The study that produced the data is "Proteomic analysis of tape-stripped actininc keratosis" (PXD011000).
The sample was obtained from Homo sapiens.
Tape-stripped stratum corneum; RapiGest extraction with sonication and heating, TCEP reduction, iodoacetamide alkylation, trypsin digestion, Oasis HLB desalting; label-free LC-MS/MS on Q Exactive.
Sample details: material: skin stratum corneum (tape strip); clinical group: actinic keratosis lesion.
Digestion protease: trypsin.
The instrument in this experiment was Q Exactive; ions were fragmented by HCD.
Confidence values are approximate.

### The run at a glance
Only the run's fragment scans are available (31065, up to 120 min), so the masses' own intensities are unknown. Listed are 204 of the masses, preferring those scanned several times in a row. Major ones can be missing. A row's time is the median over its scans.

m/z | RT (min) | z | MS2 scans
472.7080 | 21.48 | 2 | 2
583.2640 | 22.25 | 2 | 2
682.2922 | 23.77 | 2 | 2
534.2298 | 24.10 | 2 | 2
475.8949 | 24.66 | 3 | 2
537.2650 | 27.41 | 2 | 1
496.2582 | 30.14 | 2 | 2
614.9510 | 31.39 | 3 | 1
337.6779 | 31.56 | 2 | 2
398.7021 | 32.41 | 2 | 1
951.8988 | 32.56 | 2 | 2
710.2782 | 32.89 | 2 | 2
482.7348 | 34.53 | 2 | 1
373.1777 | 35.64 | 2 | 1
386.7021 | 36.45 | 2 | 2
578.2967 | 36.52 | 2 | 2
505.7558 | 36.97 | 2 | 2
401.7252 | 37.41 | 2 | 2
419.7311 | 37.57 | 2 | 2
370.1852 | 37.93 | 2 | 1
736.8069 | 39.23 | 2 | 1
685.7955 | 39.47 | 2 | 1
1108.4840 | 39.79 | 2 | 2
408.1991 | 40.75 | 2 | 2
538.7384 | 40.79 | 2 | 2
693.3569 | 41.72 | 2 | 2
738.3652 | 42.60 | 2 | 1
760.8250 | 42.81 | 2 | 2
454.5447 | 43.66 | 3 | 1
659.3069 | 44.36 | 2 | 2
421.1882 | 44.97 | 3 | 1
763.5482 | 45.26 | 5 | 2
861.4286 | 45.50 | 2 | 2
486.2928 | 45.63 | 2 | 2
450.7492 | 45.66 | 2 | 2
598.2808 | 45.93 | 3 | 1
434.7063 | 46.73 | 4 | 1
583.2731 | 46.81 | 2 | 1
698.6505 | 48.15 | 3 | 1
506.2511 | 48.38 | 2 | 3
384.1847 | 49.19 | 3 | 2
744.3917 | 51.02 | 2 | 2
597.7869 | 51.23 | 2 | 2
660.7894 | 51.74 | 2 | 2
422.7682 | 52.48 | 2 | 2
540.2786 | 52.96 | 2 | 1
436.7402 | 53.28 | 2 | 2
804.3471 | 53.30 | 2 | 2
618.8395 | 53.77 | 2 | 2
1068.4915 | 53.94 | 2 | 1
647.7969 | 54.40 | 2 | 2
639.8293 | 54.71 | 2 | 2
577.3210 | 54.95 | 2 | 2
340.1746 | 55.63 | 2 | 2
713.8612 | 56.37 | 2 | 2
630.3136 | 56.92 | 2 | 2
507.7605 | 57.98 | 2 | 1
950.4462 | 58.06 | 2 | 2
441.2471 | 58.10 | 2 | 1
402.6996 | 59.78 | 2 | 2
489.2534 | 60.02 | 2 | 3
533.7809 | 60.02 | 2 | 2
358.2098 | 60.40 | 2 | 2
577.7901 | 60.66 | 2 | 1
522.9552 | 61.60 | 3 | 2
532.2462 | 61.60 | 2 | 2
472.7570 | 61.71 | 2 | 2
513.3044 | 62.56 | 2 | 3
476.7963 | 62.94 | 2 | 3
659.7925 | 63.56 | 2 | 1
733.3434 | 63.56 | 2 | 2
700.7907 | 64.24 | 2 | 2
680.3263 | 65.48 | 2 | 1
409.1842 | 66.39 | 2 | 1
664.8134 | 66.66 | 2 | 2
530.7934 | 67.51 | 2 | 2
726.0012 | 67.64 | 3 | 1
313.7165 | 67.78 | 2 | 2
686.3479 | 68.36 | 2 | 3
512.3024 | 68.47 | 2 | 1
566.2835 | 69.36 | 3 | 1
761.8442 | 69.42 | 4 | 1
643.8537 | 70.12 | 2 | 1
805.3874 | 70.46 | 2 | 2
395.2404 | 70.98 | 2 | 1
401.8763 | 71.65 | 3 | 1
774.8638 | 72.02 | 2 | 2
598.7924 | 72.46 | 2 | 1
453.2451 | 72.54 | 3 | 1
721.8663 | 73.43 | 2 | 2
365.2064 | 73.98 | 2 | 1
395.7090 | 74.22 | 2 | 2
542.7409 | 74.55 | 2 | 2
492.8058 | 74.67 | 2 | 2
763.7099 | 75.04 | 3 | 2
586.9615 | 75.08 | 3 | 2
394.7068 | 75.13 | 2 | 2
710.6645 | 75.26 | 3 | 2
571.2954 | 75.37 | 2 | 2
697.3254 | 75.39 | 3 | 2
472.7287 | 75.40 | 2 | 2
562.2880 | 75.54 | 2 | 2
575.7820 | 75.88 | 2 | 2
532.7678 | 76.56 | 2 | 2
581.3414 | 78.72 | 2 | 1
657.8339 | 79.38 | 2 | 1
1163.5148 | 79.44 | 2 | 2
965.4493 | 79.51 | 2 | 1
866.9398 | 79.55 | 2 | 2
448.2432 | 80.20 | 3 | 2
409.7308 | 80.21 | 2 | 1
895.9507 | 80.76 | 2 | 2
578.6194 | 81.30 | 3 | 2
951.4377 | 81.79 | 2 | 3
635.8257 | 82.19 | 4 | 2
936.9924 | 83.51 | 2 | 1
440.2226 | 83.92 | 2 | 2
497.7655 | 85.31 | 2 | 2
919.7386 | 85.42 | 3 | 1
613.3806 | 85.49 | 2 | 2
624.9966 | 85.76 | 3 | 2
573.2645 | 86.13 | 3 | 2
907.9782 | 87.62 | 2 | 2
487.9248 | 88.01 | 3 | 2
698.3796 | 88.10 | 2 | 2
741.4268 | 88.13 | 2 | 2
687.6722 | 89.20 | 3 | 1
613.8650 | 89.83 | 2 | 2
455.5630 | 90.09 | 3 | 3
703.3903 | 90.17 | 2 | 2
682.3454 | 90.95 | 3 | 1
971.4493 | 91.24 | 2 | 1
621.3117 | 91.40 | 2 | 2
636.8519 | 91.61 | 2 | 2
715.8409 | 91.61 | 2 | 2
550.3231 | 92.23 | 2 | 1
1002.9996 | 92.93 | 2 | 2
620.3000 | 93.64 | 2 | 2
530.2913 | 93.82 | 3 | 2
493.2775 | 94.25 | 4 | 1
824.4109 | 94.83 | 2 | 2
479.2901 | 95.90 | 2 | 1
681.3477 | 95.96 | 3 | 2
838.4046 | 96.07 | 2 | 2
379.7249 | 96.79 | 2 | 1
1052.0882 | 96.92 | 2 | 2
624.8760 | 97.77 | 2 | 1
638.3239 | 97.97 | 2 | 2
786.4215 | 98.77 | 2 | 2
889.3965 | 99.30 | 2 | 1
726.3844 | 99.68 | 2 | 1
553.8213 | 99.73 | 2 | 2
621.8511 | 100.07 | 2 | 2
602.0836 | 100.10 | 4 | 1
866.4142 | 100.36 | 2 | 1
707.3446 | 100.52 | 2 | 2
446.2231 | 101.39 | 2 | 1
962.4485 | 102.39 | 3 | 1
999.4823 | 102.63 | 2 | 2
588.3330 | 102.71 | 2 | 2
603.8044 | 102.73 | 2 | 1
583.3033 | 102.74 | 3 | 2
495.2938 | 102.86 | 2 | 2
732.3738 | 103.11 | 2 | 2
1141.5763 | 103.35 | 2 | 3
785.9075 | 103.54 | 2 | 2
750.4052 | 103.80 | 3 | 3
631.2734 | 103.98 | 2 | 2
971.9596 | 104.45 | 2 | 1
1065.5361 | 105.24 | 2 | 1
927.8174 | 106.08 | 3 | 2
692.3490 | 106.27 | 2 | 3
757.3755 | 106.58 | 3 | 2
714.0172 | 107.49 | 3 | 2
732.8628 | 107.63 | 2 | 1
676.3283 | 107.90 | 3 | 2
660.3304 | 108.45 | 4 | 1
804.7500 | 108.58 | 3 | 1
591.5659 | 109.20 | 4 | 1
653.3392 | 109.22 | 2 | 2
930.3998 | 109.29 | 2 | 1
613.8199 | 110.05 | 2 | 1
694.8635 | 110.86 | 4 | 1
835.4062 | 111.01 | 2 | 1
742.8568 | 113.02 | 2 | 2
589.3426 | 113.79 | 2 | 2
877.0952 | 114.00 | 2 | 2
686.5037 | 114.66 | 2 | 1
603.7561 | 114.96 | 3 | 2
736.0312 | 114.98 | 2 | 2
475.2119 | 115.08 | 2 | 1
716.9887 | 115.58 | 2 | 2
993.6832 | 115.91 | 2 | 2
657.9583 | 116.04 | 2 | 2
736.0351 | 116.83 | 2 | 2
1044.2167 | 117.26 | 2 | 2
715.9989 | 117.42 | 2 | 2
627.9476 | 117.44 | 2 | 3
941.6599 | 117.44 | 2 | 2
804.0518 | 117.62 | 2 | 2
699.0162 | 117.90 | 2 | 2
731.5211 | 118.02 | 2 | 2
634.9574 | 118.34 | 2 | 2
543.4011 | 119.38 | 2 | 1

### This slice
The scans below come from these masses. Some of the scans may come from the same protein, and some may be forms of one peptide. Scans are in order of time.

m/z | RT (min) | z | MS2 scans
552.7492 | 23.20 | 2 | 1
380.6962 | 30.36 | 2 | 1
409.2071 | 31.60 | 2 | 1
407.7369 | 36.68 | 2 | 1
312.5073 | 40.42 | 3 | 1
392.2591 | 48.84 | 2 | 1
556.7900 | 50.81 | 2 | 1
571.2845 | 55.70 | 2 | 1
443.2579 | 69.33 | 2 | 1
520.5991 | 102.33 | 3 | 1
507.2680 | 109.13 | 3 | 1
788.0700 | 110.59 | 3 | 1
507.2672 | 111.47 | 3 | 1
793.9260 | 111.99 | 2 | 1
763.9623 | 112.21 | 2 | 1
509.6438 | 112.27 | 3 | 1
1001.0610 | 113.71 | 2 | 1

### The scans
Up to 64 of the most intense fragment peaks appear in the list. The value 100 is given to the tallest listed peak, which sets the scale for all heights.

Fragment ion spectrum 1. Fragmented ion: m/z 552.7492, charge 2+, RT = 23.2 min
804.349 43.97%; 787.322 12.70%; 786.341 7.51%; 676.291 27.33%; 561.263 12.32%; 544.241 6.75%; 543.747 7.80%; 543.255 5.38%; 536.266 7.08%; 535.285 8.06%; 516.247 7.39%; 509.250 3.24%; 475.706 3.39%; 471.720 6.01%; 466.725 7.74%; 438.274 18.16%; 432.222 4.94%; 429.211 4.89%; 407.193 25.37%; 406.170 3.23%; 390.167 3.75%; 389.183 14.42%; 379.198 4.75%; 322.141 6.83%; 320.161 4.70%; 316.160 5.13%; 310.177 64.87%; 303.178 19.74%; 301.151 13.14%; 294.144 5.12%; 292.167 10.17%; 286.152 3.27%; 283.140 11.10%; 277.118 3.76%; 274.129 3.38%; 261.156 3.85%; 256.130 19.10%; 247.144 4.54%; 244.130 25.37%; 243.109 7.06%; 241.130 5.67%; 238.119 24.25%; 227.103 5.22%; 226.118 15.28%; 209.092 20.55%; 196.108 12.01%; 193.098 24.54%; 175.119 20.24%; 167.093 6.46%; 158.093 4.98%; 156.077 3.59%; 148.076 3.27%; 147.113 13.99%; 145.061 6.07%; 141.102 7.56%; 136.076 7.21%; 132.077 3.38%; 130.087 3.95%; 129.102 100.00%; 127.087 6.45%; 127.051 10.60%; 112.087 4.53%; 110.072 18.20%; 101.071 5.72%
Ions assigned: 101.071 Imm-Q, 112.087 Imm-R-NH3, 145.061 a1, 158.093 y1-NH3, 175.119 y1, 283.140 b2-H2O, 286.152 y2-NH3, 301.151 b2, 303.178 y2, 429.211 b3, 432.222 y3, 466.725 y7++, 543.255 y4-H2O, 543.747 precursor-H2O++, 544.241 b4, 561.263 y4, 676.291 y5, 786.341 y6-H2O, 787.322 y6-NH3, 804.349 y6
Ranking:
1) (+57.02)-DKQDEEQR [0.90]

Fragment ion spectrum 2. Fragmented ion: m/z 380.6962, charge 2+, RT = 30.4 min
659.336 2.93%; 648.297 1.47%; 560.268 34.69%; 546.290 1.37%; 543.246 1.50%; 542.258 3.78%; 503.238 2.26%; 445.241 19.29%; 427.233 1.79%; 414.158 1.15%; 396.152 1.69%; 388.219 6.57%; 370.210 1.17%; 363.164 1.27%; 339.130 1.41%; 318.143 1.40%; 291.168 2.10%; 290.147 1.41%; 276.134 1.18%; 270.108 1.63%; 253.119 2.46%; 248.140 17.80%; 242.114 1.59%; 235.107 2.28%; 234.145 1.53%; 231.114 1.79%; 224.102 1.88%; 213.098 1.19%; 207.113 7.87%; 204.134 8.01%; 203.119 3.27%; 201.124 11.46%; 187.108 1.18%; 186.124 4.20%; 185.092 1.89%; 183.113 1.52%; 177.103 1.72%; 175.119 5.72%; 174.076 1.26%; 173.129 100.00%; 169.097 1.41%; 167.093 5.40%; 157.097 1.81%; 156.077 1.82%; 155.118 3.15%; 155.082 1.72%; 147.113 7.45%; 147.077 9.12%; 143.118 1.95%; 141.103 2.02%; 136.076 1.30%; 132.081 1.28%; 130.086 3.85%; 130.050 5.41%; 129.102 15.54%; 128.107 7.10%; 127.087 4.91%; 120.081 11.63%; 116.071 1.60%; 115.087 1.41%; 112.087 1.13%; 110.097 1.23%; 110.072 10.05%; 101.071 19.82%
Ions assigned: 127.087 internal-GP-CO, 129.102 y1-H2O, 130.086 y1-NH3, 147.113 y1, 155.082 internal-GP, 157.097 internal-PS-CO, 173.129 a2, 183.113 b2-H2O, 185.092 internal-PS, 186.124 y2-H2O, 187.108 y2-NH3, 201.124 b2, 204.134 y2, 224.102 internal-GPS-H2O, 242.114 internal-GPS, 270.108 internal-DGP, 291.168 y3, 370.210 y4-H2O, 388.219 y4, 427.233 y5-H2O, 445.241 y5, 542.258 y6-H2O, 543.246 y6-NH3, 560.268 y6, 659.336 y7
Ranking:
1) TVDGPSGK [0.99]

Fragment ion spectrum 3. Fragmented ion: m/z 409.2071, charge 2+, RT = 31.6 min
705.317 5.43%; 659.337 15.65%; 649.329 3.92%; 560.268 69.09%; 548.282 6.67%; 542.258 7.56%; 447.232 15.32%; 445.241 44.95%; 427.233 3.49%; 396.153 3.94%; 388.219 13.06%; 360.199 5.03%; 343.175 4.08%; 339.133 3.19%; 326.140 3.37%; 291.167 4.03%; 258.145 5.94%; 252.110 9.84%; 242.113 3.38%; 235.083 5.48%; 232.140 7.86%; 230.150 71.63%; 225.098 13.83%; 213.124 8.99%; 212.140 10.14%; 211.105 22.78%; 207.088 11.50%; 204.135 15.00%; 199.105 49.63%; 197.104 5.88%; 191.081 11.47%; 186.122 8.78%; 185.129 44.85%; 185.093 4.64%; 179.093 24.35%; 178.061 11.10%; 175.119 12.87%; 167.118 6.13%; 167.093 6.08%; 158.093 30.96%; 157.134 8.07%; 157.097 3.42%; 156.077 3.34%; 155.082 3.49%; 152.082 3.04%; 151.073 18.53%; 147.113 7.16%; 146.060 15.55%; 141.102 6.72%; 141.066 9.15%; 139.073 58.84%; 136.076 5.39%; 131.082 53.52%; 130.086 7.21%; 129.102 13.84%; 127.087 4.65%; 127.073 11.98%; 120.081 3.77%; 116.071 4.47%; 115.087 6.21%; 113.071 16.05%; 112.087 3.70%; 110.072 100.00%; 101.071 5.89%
Relative to scan 2, this peptide measures about 57.02 Da heavier. Shared peaks include scan 2's y1, y2, y3, y4, y5, y6 and y7. Moved by the same mass: that scan's b2 to 258.145.
Ions assigned: 129.102 y1-H2O, 130.086 y1-NH3, 131.082 a1, 147.113 y1, 186.122 y2-H2O, 204.135 y2, 230.150 a2, 242.113 internal-GPS, 258.145 b2, 291.167 y3, 388.219 y4, 427.233 y5-H2O, 445.241 y5, 542.258 y6-H2O, 560.268 y6, 659.337 y7
Ranking:
1) (+57.02)-TVDGPSGK [0.85]

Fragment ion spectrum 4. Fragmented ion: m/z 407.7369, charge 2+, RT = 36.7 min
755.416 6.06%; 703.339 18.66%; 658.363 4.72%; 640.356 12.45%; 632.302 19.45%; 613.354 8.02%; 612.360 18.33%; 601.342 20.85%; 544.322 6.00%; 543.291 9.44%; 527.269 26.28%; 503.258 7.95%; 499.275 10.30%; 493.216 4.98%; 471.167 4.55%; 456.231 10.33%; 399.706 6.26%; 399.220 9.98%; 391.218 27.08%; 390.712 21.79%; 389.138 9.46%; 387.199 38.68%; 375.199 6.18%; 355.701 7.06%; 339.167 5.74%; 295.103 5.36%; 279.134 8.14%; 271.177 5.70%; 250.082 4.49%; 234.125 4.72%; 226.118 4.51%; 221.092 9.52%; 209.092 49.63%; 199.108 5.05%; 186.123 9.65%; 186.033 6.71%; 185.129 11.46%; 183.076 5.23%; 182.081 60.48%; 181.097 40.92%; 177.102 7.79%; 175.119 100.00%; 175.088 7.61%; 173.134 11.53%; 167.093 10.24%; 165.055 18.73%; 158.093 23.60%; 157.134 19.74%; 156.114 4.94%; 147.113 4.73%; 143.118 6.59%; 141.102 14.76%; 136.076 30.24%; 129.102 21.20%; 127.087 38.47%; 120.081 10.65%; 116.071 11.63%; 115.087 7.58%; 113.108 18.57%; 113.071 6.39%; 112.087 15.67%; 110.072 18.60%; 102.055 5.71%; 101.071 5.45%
Ions assigned: 101.071 Imm-Q, 112.087 Imm-R-NH3, 158.093 y1-NH3, 175.119 y1, 271.177 y2-NH3, 399.220 precursor-NH3++, 456.231 b4, 499.275 a5, 527.269 b5, 601.342 y5, 612.360 a6, 640.356 b6, 658.363 y6
Ranking:
1) RGQNALR [0.98]

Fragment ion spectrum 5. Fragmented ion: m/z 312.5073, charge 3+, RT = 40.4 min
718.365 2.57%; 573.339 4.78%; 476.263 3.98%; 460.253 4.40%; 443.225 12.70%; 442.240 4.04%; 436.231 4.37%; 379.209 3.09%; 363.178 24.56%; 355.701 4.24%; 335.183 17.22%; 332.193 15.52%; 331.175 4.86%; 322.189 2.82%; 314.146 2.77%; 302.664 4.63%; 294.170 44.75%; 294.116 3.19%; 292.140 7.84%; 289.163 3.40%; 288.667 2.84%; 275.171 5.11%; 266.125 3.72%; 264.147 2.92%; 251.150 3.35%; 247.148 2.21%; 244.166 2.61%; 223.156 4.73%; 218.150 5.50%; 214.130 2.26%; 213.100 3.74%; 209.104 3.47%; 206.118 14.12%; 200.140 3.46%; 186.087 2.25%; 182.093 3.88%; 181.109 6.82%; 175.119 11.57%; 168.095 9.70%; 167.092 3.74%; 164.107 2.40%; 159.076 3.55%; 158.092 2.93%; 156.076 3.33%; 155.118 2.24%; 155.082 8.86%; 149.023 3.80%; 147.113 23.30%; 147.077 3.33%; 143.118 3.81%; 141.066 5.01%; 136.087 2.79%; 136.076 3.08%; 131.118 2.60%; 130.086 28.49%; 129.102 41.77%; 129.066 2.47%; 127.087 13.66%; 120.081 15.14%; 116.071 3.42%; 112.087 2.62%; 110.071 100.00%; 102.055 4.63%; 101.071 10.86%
Ions assigned: 101.071 Imm-Q, 110.071 Imm-H, 127.087 a2, 129.066 internal-GA, 129.102 y1-H2O, 130.086 y1-NH3, 147.113 y1, 155.082 b2, 158.092 internal-QG-CO, 181.109 internal-AH-CO, 182.093 b4++, 186.087 internal-QG, 200.140 y2-H2O, 209.104 internal-AH, 218.150 y2, 223.156 internal-HL-CO, 251.150 internal-HL, 266.125 internal-GAH, 275.171 y3, 302.664 b6++, 314.146 internal-QGGA, 322.189 internal-AHL, 331.175 b7++, 332.193 y4, 335.183 a4, 355.701 y7++, 363.178 b4, 379.209 internal-HLQ, 436.231 internal-HLQG, 443.225 y5-NH3, 460.253 y5, 476.263 b5, 573.339 y6, 718.365 b8
Ranking:
1) (+26.02)-AGAHLQGGAK [0.85]

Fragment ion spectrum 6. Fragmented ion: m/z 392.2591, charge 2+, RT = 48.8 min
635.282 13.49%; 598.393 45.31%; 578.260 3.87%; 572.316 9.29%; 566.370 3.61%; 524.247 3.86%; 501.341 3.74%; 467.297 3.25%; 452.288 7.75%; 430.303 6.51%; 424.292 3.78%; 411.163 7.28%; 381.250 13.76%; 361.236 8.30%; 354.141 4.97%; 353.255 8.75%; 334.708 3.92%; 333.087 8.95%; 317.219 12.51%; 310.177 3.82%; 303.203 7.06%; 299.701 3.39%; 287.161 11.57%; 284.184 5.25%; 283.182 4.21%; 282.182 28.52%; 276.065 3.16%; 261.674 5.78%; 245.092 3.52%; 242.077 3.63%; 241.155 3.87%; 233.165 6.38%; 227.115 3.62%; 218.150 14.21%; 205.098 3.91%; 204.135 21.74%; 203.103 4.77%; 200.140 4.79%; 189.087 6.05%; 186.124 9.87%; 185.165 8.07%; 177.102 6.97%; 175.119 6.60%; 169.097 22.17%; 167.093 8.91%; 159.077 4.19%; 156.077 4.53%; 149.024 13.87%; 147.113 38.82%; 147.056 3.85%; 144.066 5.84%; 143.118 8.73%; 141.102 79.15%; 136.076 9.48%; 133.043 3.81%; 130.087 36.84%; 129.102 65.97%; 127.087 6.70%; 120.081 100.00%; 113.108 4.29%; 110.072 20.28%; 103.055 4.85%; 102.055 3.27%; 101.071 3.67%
Ions assigned: 129.102 y1-H2O, 130.087 y1-NH3, 147.113 y1, 186.124 b1, 200.140 y2-H2O, 218.150 y2, 282.182 internal-PAL, 299.701 y6++, 317.219 y3, 381.250 internal-PALV, 430.303 y4, 452.288 internal-PALVA, 467.297 b4, 501.341 y5, 566.370 b5, 598.393 y6
Ranking:
1) (+57.02)-KPALVAK [0.85]

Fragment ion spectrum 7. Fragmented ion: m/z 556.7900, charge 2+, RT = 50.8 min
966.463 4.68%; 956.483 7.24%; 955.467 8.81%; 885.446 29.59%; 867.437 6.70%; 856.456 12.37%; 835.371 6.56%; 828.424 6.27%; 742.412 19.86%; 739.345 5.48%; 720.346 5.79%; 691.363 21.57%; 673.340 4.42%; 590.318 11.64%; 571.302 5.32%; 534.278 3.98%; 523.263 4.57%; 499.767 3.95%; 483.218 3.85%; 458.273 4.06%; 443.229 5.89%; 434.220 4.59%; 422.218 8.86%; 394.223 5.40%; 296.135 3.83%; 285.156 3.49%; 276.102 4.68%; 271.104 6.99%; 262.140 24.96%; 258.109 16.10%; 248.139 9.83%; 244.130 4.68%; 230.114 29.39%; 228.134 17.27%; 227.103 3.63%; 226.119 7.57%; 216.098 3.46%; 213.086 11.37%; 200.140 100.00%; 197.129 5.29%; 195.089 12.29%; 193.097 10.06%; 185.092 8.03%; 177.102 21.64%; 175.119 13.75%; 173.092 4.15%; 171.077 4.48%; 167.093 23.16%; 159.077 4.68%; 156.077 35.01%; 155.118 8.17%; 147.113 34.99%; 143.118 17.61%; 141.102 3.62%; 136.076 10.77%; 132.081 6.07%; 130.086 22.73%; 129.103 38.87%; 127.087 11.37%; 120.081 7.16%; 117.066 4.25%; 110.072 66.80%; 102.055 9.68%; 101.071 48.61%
Ions assigned: 110.072 Imm-H, 129.103 y1-H2O, 130.086 y1-NH3, 147.113 y1, 159.077 internal-TG, 167.093 internal-GH-CO, 195.089 internal-GH, 200.140 a2, 216.098 internal-TGG, 228.134 b2, 244.130 y2-H2O, 262.140 y2, 285.156 b3, 296.135 internal-GHT, 394.223 a4, 422.218 b4, 434.220 y9-H2O++, 443.229 y9++, 499.767 y10++, 523.263 b5, 590.318 y6, 691.363 y7, 720.346 b8-H2O, 828.424 y8, 867.437 y9-H2O, 885.446 y9, 966.463 b10
Ranking:
1) (+57.02)-GLGHTGGTLDK [0.85]

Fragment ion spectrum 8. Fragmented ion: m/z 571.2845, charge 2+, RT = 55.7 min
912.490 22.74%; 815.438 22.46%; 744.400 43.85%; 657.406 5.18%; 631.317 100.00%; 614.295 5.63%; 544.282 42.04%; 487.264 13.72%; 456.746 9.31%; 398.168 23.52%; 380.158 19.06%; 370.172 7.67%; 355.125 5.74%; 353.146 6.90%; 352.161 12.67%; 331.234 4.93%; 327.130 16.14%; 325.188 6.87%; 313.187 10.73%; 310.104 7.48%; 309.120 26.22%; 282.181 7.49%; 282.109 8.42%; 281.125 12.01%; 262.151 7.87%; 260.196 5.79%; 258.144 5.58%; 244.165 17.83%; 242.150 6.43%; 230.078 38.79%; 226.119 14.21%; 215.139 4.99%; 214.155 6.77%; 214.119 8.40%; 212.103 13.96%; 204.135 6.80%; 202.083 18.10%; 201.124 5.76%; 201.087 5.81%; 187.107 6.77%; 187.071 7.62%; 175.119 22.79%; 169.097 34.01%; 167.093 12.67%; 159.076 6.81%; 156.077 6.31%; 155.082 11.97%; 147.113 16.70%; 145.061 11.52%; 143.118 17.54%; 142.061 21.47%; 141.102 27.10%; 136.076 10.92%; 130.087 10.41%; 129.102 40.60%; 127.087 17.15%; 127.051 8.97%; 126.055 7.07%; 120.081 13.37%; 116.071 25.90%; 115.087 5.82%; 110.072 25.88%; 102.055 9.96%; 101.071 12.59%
Ions assigned: 101.071 Imm-Q, 127.087 internal-GP-CO, 141.102 internal-PA-CO, 145.061 a1, 155.082 internal-GP, 169.097 internal-PA, 175.119 y1, 201.124 internal-LS, 202.083 a2, 226.119 internal-PQ, 230.078 b2, 258.144 internal-LSG, 262.151 y2, 282.181 internal-PAL, 309.120 b3-H2O, 327.130 b3, 370.172 a4, 380.158 b4-H2O, 398.168 b4, 456.746 y9++, 487.264 y4, 544.282 y5, 614.295 y6-NH3, 631.317 y6, 744.400 y7, 815.438 y8, 912.490 y9
Ranking:
1) (+57.02)-DGPALSGPQSR [0.65]

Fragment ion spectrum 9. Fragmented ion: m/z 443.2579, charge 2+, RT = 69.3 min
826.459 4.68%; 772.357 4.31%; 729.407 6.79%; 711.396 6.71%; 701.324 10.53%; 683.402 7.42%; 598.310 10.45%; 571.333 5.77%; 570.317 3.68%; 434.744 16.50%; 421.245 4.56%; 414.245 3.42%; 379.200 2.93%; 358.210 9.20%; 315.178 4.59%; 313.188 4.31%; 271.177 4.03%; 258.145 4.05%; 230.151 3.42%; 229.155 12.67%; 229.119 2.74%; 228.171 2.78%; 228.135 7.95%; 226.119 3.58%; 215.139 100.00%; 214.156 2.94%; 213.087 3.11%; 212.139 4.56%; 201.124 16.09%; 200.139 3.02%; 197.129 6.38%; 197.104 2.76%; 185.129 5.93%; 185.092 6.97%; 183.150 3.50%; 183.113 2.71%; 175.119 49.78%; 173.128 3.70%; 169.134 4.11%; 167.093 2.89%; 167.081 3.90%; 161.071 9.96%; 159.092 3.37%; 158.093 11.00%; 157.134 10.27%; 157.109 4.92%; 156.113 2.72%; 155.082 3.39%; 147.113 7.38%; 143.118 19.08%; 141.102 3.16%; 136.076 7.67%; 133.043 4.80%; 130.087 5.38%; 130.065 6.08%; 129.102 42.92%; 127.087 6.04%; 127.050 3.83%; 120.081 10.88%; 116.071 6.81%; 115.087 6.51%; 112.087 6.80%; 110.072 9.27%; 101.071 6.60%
Ions assigned: 112.087 Imm-R-NH3, 157.109 y1-H2O, 158.093 y1-NH3, 159.092 Imm-W, 175.119 y1, 197.104 b2-NH3, 271.177 y2-NH3, 315.178 b3, 434.744 precursor-NH3++, 570.317 a5, 571.333 y4, 598.310 b5, 683.402 a6, 711.396 b6, 729.407 y6
Ranking:
1) RGTPWLR [0.95]

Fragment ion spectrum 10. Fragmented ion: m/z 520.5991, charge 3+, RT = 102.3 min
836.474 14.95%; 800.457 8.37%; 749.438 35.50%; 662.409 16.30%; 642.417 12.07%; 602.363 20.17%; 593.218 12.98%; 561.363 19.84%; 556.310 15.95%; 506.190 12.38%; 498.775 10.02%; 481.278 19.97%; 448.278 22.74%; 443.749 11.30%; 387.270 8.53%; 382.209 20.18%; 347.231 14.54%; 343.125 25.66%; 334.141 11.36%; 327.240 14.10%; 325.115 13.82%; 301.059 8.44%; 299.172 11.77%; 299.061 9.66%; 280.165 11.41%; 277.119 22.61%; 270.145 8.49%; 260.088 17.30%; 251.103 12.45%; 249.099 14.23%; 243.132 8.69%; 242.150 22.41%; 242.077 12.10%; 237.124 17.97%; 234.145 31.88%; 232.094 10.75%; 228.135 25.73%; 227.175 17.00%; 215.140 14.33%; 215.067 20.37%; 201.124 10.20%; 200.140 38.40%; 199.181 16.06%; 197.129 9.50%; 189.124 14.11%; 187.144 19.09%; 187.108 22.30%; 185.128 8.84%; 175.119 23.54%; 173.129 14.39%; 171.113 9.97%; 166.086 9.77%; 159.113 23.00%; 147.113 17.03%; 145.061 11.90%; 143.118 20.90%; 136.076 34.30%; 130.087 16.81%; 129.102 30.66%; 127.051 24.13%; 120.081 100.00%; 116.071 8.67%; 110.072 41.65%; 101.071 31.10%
Ions assigned: 129.102 y1-H2O, 130.087 y1-NH3, 136.076 Imm-Y, 145.061 a1, 147.113 y1, 232.094 a2, 234.145 y2, 242.077 b2-H2O, 260.088 b2, 343.125 b3-H2O, 347.231 y3, 448.278 y4, 506.190 b4-H2O, 561.363 y5, 593.218 b5-H2O, 662.409 y6, 749.438 y7, 836.474 y8
Ranking:
1) (+57.02)-DSTYSLSSTLTLSK [0.70]

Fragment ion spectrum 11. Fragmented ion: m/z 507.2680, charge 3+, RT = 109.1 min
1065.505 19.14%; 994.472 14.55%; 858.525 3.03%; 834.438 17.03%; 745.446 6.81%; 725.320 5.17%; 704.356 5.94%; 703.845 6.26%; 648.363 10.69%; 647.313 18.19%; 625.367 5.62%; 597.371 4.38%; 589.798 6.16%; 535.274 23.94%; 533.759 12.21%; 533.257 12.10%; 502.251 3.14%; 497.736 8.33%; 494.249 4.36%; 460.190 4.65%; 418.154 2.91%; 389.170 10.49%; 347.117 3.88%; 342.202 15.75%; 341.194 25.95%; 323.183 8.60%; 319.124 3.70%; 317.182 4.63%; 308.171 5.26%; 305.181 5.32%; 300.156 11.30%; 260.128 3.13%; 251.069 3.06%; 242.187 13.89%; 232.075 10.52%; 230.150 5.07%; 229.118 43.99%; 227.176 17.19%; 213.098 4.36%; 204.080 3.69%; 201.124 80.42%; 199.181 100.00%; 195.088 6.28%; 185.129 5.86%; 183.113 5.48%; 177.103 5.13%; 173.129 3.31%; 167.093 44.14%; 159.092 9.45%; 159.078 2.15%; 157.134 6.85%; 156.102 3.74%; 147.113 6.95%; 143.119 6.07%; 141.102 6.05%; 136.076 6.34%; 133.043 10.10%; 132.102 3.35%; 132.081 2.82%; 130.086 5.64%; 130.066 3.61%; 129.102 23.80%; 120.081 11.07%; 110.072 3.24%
Ions assigned: 129.102 y1-H2O, 130.086 y1-NH3, 133.043 Imm-C(cam), 147.113 y1, 167.093 y2++, 199.181 a2, 227.176 b2, 342.202 b3, 460.190 internal-DIC(+57.02)A, 533.257 y9++, 533.759 y9++ isotope, 589.798 y10++, 647.313 y11++, 834.438 y7, 1065.505 y9
Ranking:
1) LLDIC(+57.02)AAM(+15.99)GLLE(+57.02)K [0.80]

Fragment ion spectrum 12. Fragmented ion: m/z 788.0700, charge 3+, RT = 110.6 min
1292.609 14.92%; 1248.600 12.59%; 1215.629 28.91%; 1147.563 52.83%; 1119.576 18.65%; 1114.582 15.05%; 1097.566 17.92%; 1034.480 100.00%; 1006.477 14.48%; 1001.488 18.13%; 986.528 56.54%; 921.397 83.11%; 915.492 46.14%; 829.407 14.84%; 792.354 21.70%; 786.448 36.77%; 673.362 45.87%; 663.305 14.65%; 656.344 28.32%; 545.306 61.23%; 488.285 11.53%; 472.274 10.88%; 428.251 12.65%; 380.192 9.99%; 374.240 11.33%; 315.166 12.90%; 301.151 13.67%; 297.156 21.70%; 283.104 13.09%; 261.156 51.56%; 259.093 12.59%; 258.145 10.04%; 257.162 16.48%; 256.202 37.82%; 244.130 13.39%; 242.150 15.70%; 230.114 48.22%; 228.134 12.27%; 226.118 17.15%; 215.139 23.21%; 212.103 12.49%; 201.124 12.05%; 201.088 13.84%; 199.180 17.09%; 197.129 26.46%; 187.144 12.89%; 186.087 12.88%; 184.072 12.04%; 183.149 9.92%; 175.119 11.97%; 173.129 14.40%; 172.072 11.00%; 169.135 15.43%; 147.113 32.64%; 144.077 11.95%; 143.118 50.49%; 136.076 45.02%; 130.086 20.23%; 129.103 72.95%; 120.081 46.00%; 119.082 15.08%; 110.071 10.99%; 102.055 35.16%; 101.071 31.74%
Ions assigned: 101.071 Imm-Q, 102.055 a1, 129.103 y1-H2O, 130.086 y1-NH3, 136.076 Imm-Y, 144.077 internal-GN-CO, 147.113 y1, 172.072 internal-GN, 186.087 internal-QG, 187.144 internal-LT-CO, 197.129 internal-LT-H2O, 201.088 internal-AE, 212.103 internal-TQ-H2O, 215.139 internal-LT, 228.134 internal-NI, 230.114 internal-TQ, 242.150 internal-IQ, 244.130 y2-NH3, 259.093 internal-EE, 261.156 y2, 301.151 internal-TQA, 374.240 y3, 488.285 y4, 545.306 y5, 656.344 y6-NH3, 663.305 b5, 673.362 y6, 786.448 y7, 792.354 b6, 915.492 y8, 921.397 b7, 986.528 y9, 1034.480 b8, 1097.566 y10-NH3, 1114.582 y10, 1119.576 a9, 1147.563 b9, 1215.629 y11
Ranking:
1) ERDVYEELLTQAEIQGNINK [0.99]

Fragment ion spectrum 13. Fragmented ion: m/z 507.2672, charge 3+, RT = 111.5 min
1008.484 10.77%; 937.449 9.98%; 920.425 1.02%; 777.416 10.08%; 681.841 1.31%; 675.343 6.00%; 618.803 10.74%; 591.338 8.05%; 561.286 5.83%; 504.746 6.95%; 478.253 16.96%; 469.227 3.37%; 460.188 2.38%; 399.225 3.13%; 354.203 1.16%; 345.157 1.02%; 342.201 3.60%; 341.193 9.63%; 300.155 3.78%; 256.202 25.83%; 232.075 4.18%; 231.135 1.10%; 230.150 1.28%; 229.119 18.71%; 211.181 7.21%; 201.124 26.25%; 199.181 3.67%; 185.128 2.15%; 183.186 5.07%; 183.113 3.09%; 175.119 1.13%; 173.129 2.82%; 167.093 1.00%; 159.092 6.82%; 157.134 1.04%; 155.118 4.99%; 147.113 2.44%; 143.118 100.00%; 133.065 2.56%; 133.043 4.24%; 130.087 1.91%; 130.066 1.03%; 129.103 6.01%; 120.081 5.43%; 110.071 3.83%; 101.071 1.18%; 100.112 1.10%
Ions assigned: 129.103 y1-H2O, 130.066 y2-NH3++, 130.087 y1-NH3, 133.043 Imm-C(cam), 143.118 a1, 147.113 y1, 201.124 internal-LD-CO, 229.119 internal-LD, 232.075 internal-C(+57.02)A, 256.202 a2, 342.201 internal-LDI, 345.157 internal-IC(+57.02)A, 399.225 b3, 460.188 internal-DIC(+57.02)A, 504.746 y9++, 561.286 y10++, 618.803 y11++, 675.343 y12++, 777.416 y7, 1008.484 y9
Ranking:
1) (+57.02)-LLDIC(+57.02)AAM(+15.99)GLLEK [0.80]

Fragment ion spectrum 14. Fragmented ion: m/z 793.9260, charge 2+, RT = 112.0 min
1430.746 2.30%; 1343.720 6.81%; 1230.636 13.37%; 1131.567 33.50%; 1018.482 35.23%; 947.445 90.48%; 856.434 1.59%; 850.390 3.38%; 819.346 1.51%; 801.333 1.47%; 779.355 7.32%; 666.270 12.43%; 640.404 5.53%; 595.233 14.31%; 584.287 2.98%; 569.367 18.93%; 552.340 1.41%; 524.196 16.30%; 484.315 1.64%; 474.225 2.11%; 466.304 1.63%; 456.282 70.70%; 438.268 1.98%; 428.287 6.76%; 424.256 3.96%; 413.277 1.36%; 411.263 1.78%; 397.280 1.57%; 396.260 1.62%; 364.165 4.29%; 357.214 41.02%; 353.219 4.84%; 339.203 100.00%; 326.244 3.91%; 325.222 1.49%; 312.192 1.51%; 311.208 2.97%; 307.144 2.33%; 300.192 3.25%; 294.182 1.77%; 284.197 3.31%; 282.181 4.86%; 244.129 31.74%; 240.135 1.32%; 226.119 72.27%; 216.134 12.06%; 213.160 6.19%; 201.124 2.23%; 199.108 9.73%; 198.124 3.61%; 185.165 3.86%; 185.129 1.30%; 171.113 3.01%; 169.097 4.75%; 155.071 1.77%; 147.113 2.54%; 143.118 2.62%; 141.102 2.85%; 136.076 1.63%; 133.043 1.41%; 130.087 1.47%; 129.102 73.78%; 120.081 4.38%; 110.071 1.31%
Ions assigned: 129.102 a1, 130.087 y1-NH3, 133.043 Imm-C(cam), 141.102 internal-AP-CO, 147.113 y1, 169.097 internal-AP, 185.129 internal-LA, 185.165 internal-LV-CO, 201.124 internal-SL, 213.160 internal-LV, 216.134 a2, 226.119 b2-H2O, 240.135 internal-APA, 244.129 b2, 282.181 internal-LAP, 284.197 internal-VLA, 300.192 internal-SLV, 307.144 y2, 326.244 internal-LVL, 339.203 b3-H2O, 353.219 internal-LAPA, 357.214 b3, 364.165 y3, 397.280 internal-LVLA, 413.277 internal-SLVL, 424.256 internal-PALAA, 428.287 a4, 438.268 b4-H2O, 456.282 b4, 474.225 y9++, 524.196 y4, 569.367 b5, 584.287 internal-PALAAC(+57.02), 595.233 y5, 640.404 b6, 666.270 y6, 779.355 y7, 850.390 y8, 947.445 y9, 1018.482 y10, 1131.567 y11, 1230.636 y12, 1343.720 y13, 1430.746 y14
Ranking:
1) (+57.02)-VSLVLAPALAAC(+57.02)GC(+57.02)K [0.85]

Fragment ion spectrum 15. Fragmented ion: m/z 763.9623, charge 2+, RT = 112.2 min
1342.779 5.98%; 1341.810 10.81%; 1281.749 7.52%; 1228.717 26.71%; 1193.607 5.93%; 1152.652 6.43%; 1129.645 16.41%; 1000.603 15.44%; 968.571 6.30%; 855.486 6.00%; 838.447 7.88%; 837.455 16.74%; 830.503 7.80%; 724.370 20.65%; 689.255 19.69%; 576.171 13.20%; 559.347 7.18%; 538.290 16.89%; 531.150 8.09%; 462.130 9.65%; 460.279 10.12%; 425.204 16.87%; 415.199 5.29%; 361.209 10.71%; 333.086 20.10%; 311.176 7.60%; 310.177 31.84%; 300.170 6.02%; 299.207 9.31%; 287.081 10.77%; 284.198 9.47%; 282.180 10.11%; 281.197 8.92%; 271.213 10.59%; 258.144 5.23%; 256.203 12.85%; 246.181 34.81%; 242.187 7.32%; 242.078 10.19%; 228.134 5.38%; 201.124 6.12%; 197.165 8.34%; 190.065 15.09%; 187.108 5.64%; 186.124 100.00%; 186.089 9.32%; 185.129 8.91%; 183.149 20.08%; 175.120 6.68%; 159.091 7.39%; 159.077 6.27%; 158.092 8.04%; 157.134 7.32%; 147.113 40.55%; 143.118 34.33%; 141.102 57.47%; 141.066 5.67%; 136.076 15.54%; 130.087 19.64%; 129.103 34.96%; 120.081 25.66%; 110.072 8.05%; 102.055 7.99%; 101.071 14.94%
Ions assigned: 102.055 Imm-E, 129.103 y1-H2O, 130.087 y1-NH3, 147.113 y1, 186.124 b1, 246.181 y2, 258.144 internal-GLS, 271.213 a2, 281.197 b2-H2O, 282.180 b2-NH3, 284.198 internal-ALV, 299.207 b2, 361.209 y3, 460.279 y4, 559.347 y5, 830.503 y8, 855.486 b8, 968.571 b9, 1000.603 y10, 1129.645 y11, 1228.717 y12, 1281.749 b12, 1341.810 y13
Ranking:
1) (+57.02)-KLVEGLSALVVDVK [0.85]
2) K(+57.02)LVEGLSALVVDVK [0.05]
Too few site-determining ions to place the modification firmly.

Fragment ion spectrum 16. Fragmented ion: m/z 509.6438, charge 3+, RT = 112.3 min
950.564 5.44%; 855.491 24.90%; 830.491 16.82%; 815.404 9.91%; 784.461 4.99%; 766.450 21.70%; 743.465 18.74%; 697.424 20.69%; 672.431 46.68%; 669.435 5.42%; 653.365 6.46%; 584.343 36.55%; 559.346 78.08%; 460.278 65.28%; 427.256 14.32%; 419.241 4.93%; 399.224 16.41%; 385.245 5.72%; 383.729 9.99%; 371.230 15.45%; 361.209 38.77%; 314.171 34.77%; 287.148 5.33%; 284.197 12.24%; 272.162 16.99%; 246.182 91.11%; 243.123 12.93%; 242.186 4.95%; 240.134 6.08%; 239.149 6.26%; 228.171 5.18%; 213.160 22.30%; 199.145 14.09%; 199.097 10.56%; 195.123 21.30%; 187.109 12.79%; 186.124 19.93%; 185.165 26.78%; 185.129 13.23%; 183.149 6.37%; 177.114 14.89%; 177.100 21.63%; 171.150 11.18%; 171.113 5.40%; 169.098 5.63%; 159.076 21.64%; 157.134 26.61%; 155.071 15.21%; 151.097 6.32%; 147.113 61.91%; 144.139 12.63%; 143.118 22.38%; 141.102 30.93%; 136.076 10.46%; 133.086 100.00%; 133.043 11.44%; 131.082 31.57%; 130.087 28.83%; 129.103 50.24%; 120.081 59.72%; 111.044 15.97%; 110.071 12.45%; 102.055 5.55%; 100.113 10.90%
The same neutral mass as scan 15, in a different charge state and at about the same time. Shared peaks include scan 15's b1, b8, y1, y2, y3, y4, y5 and y8.
Ions assigned: 102.055 Imm-E, 129.103 y1-H2O, 130.087 y1-NH3, 131.082 internal-SA-CO, 141.102 b2-H2O++, 143.118 internal-GL-CO, 147.113 y1, 157.134 internal-AL-CO, 159.076 internal-SA, 171.113 internal-GL, 171.150 internal-VV-CO, 185.129 internal-AL, 185.165 internal-LV-CO, 186.124 b1, 199.145 internal-VV, 213.160 internal-LV, 228.171 y2-H2O, 246.182 y2, 272.162 internal-LSA, 284.197 internal-ALV, 314.171 internal-VVD, 361.209 y3, 371.230 internal-SALV, 383.729 b7-H2O++, 385.245 internal-LSAL, 399.224 internal-LVEG, 419.241 b8-H2O++, 427.256 internal-LVVD, 460.278 y4, 559.346 y5, 584.343 b5, 669.435 a6, 672.431 y6, 697.424 b6, 743.465 y7, 766.450 b7-H2O, 784.461 b7, 830.491 y8, 855.491 b8, 950.564 b9-H2O
Ranking:
1) (+57.02)-KLVEGLSALVVDVK [0.65]
2) KLVE(+57.02)GLSALVVDVK [0.05]
Too few site-determining ions to place the modification firmly.

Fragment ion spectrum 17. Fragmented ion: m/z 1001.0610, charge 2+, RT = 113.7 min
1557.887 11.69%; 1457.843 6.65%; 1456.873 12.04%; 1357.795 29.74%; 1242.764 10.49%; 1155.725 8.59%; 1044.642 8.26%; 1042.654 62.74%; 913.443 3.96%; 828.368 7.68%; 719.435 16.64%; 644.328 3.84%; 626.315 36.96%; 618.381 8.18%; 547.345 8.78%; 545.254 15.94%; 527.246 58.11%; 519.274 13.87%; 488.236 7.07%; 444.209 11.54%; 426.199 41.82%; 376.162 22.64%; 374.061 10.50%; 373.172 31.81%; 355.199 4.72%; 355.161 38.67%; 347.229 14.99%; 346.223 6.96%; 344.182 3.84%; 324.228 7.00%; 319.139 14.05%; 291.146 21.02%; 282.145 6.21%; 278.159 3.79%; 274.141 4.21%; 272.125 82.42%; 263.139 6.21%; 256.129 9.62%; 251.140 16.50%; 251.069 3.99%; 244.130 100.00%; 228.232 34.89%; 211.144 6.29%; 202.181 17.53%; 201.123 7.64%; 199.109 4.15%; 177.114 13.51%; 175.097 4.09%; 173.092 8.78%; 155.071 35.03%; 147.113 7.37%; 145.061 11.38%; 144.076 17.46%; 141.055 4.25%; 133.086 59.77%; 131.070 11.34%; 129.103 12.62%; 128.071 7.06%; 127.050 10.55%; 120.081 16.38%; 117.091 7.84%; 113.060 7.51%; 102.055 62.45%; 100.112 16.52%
Ions assigned: 129.103 y1-H2O, 145.061 a1, 147.113 y1, 173.092 internal-TA, 201.123 internal-VT, 211.144 internal-LP, 244.130 a2, 256.129 internal-TAT-H2O, 272.125 b2, 274.141 internal-TAT, 324.228 internal-LPL, 347.229 y3, 355.161 b3-H2O, 373.172 b3, 426.199 b4-H2O, 444.209 b4, 527.246 b5-H2O, 545.254 b5, 547.345 y5, 618.381 y6, 626.315 b6-H2O, 644.328 b6, 719.435 y7, 828.368 b8-H2O, 1042.654 y10, 1155.725 y11, 1242.764 y12, 1357.795 y13, 1456.873 y14, 1557.887 y15
Ranking:
1) (+57.02)-DVTATVDSLPLITASILSK [0.70]

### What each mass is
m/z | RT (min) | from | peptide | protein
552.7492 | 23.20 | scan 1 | (+57.02)-DKQDEEQR | CALR
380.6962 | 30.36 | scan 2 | TVDGPSGK | GAPDH
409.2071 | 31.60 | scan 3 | (+57.02)-TVDGPSGK | GAPDH
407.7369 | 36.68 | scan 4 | RGQNALR | IQGAP1
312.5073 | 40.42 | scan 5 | (+26.02)-AGAHLQGGAK | GAPDH
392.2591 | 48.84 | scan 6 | (+57.02)-KPALVAK | EEF1B2 (or a close relative)
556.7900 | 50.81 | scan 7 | (+57.02)-GLGHTGGTLDK | TYMP
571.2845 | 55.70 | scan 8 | (+57.02)-DGPALSGPQSR (uncertain) | TYMP, if the peptide is right
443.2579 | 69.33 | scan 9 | RGTPWLR | TYMP
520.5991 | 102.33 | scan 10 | (+57.02)-DSTYSLSSTLTLSK (uncertain) | Immunoglobulin kappa light chain (P0DOX7) (or a close relative), if the peptide is right
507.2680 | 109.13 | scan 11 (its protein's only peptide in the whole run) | LLDIC(+57.02)AAM(+15.99)GLLE(+57.02)K (uncertain) | ASMTL, if the peptide is right (rests on one peptide)
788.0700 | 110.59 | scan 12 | ERDVYEELLTQAEIQGNINK | IQGAP1
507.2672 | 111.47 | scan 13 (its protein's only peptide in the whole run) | (+57.02)-LLDIC(+57.02)AAM(+15.99)GLLEK (uncertain) | ASMTL, if the peptide is right (rests on one peptide)
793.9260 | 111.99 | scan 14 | (+57.02)-VSLVLAPALAAC(+57.02)GC(+57.02)K | TYMP
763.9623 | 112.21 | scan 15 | (+57.02)-KLVEGLSALVVDVK (site uncertain) | TYMP
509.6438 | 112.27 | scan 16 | (+57.02)-KLVEGLSALVVDVK (uncertain) | TYMP, if the peptide is right
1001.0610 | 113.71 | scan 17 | (+57.02)-DVTATVDSLPLITASILSK (uncertain) | TYMP, if the peptide is right

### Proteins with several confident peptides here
- Scans 2, 3 and 5: 2 peptides of Glyceraldehyde-3-phosphate dehydrogenase (GAPDH, P04406). These scans cover residues 108-117 and 187-194 of its 335 residues.
- Scans 4 and 12: 2 peptides of Ras GTPase-activating-like protein IQGAP1 (IQGAP1, P46940). These scans cover residues 283-302 and 1063-1069 of its 1657 residues.
- Scans 7, 9, 14 and 15: 4 peptides of Thymidine phosphorylase (TYMP, P19971). These scans cover residues 125-139, 147-157, 222-235 and 433-439 of its 482 residues. Scans 8, 16 and 17 may belong here too.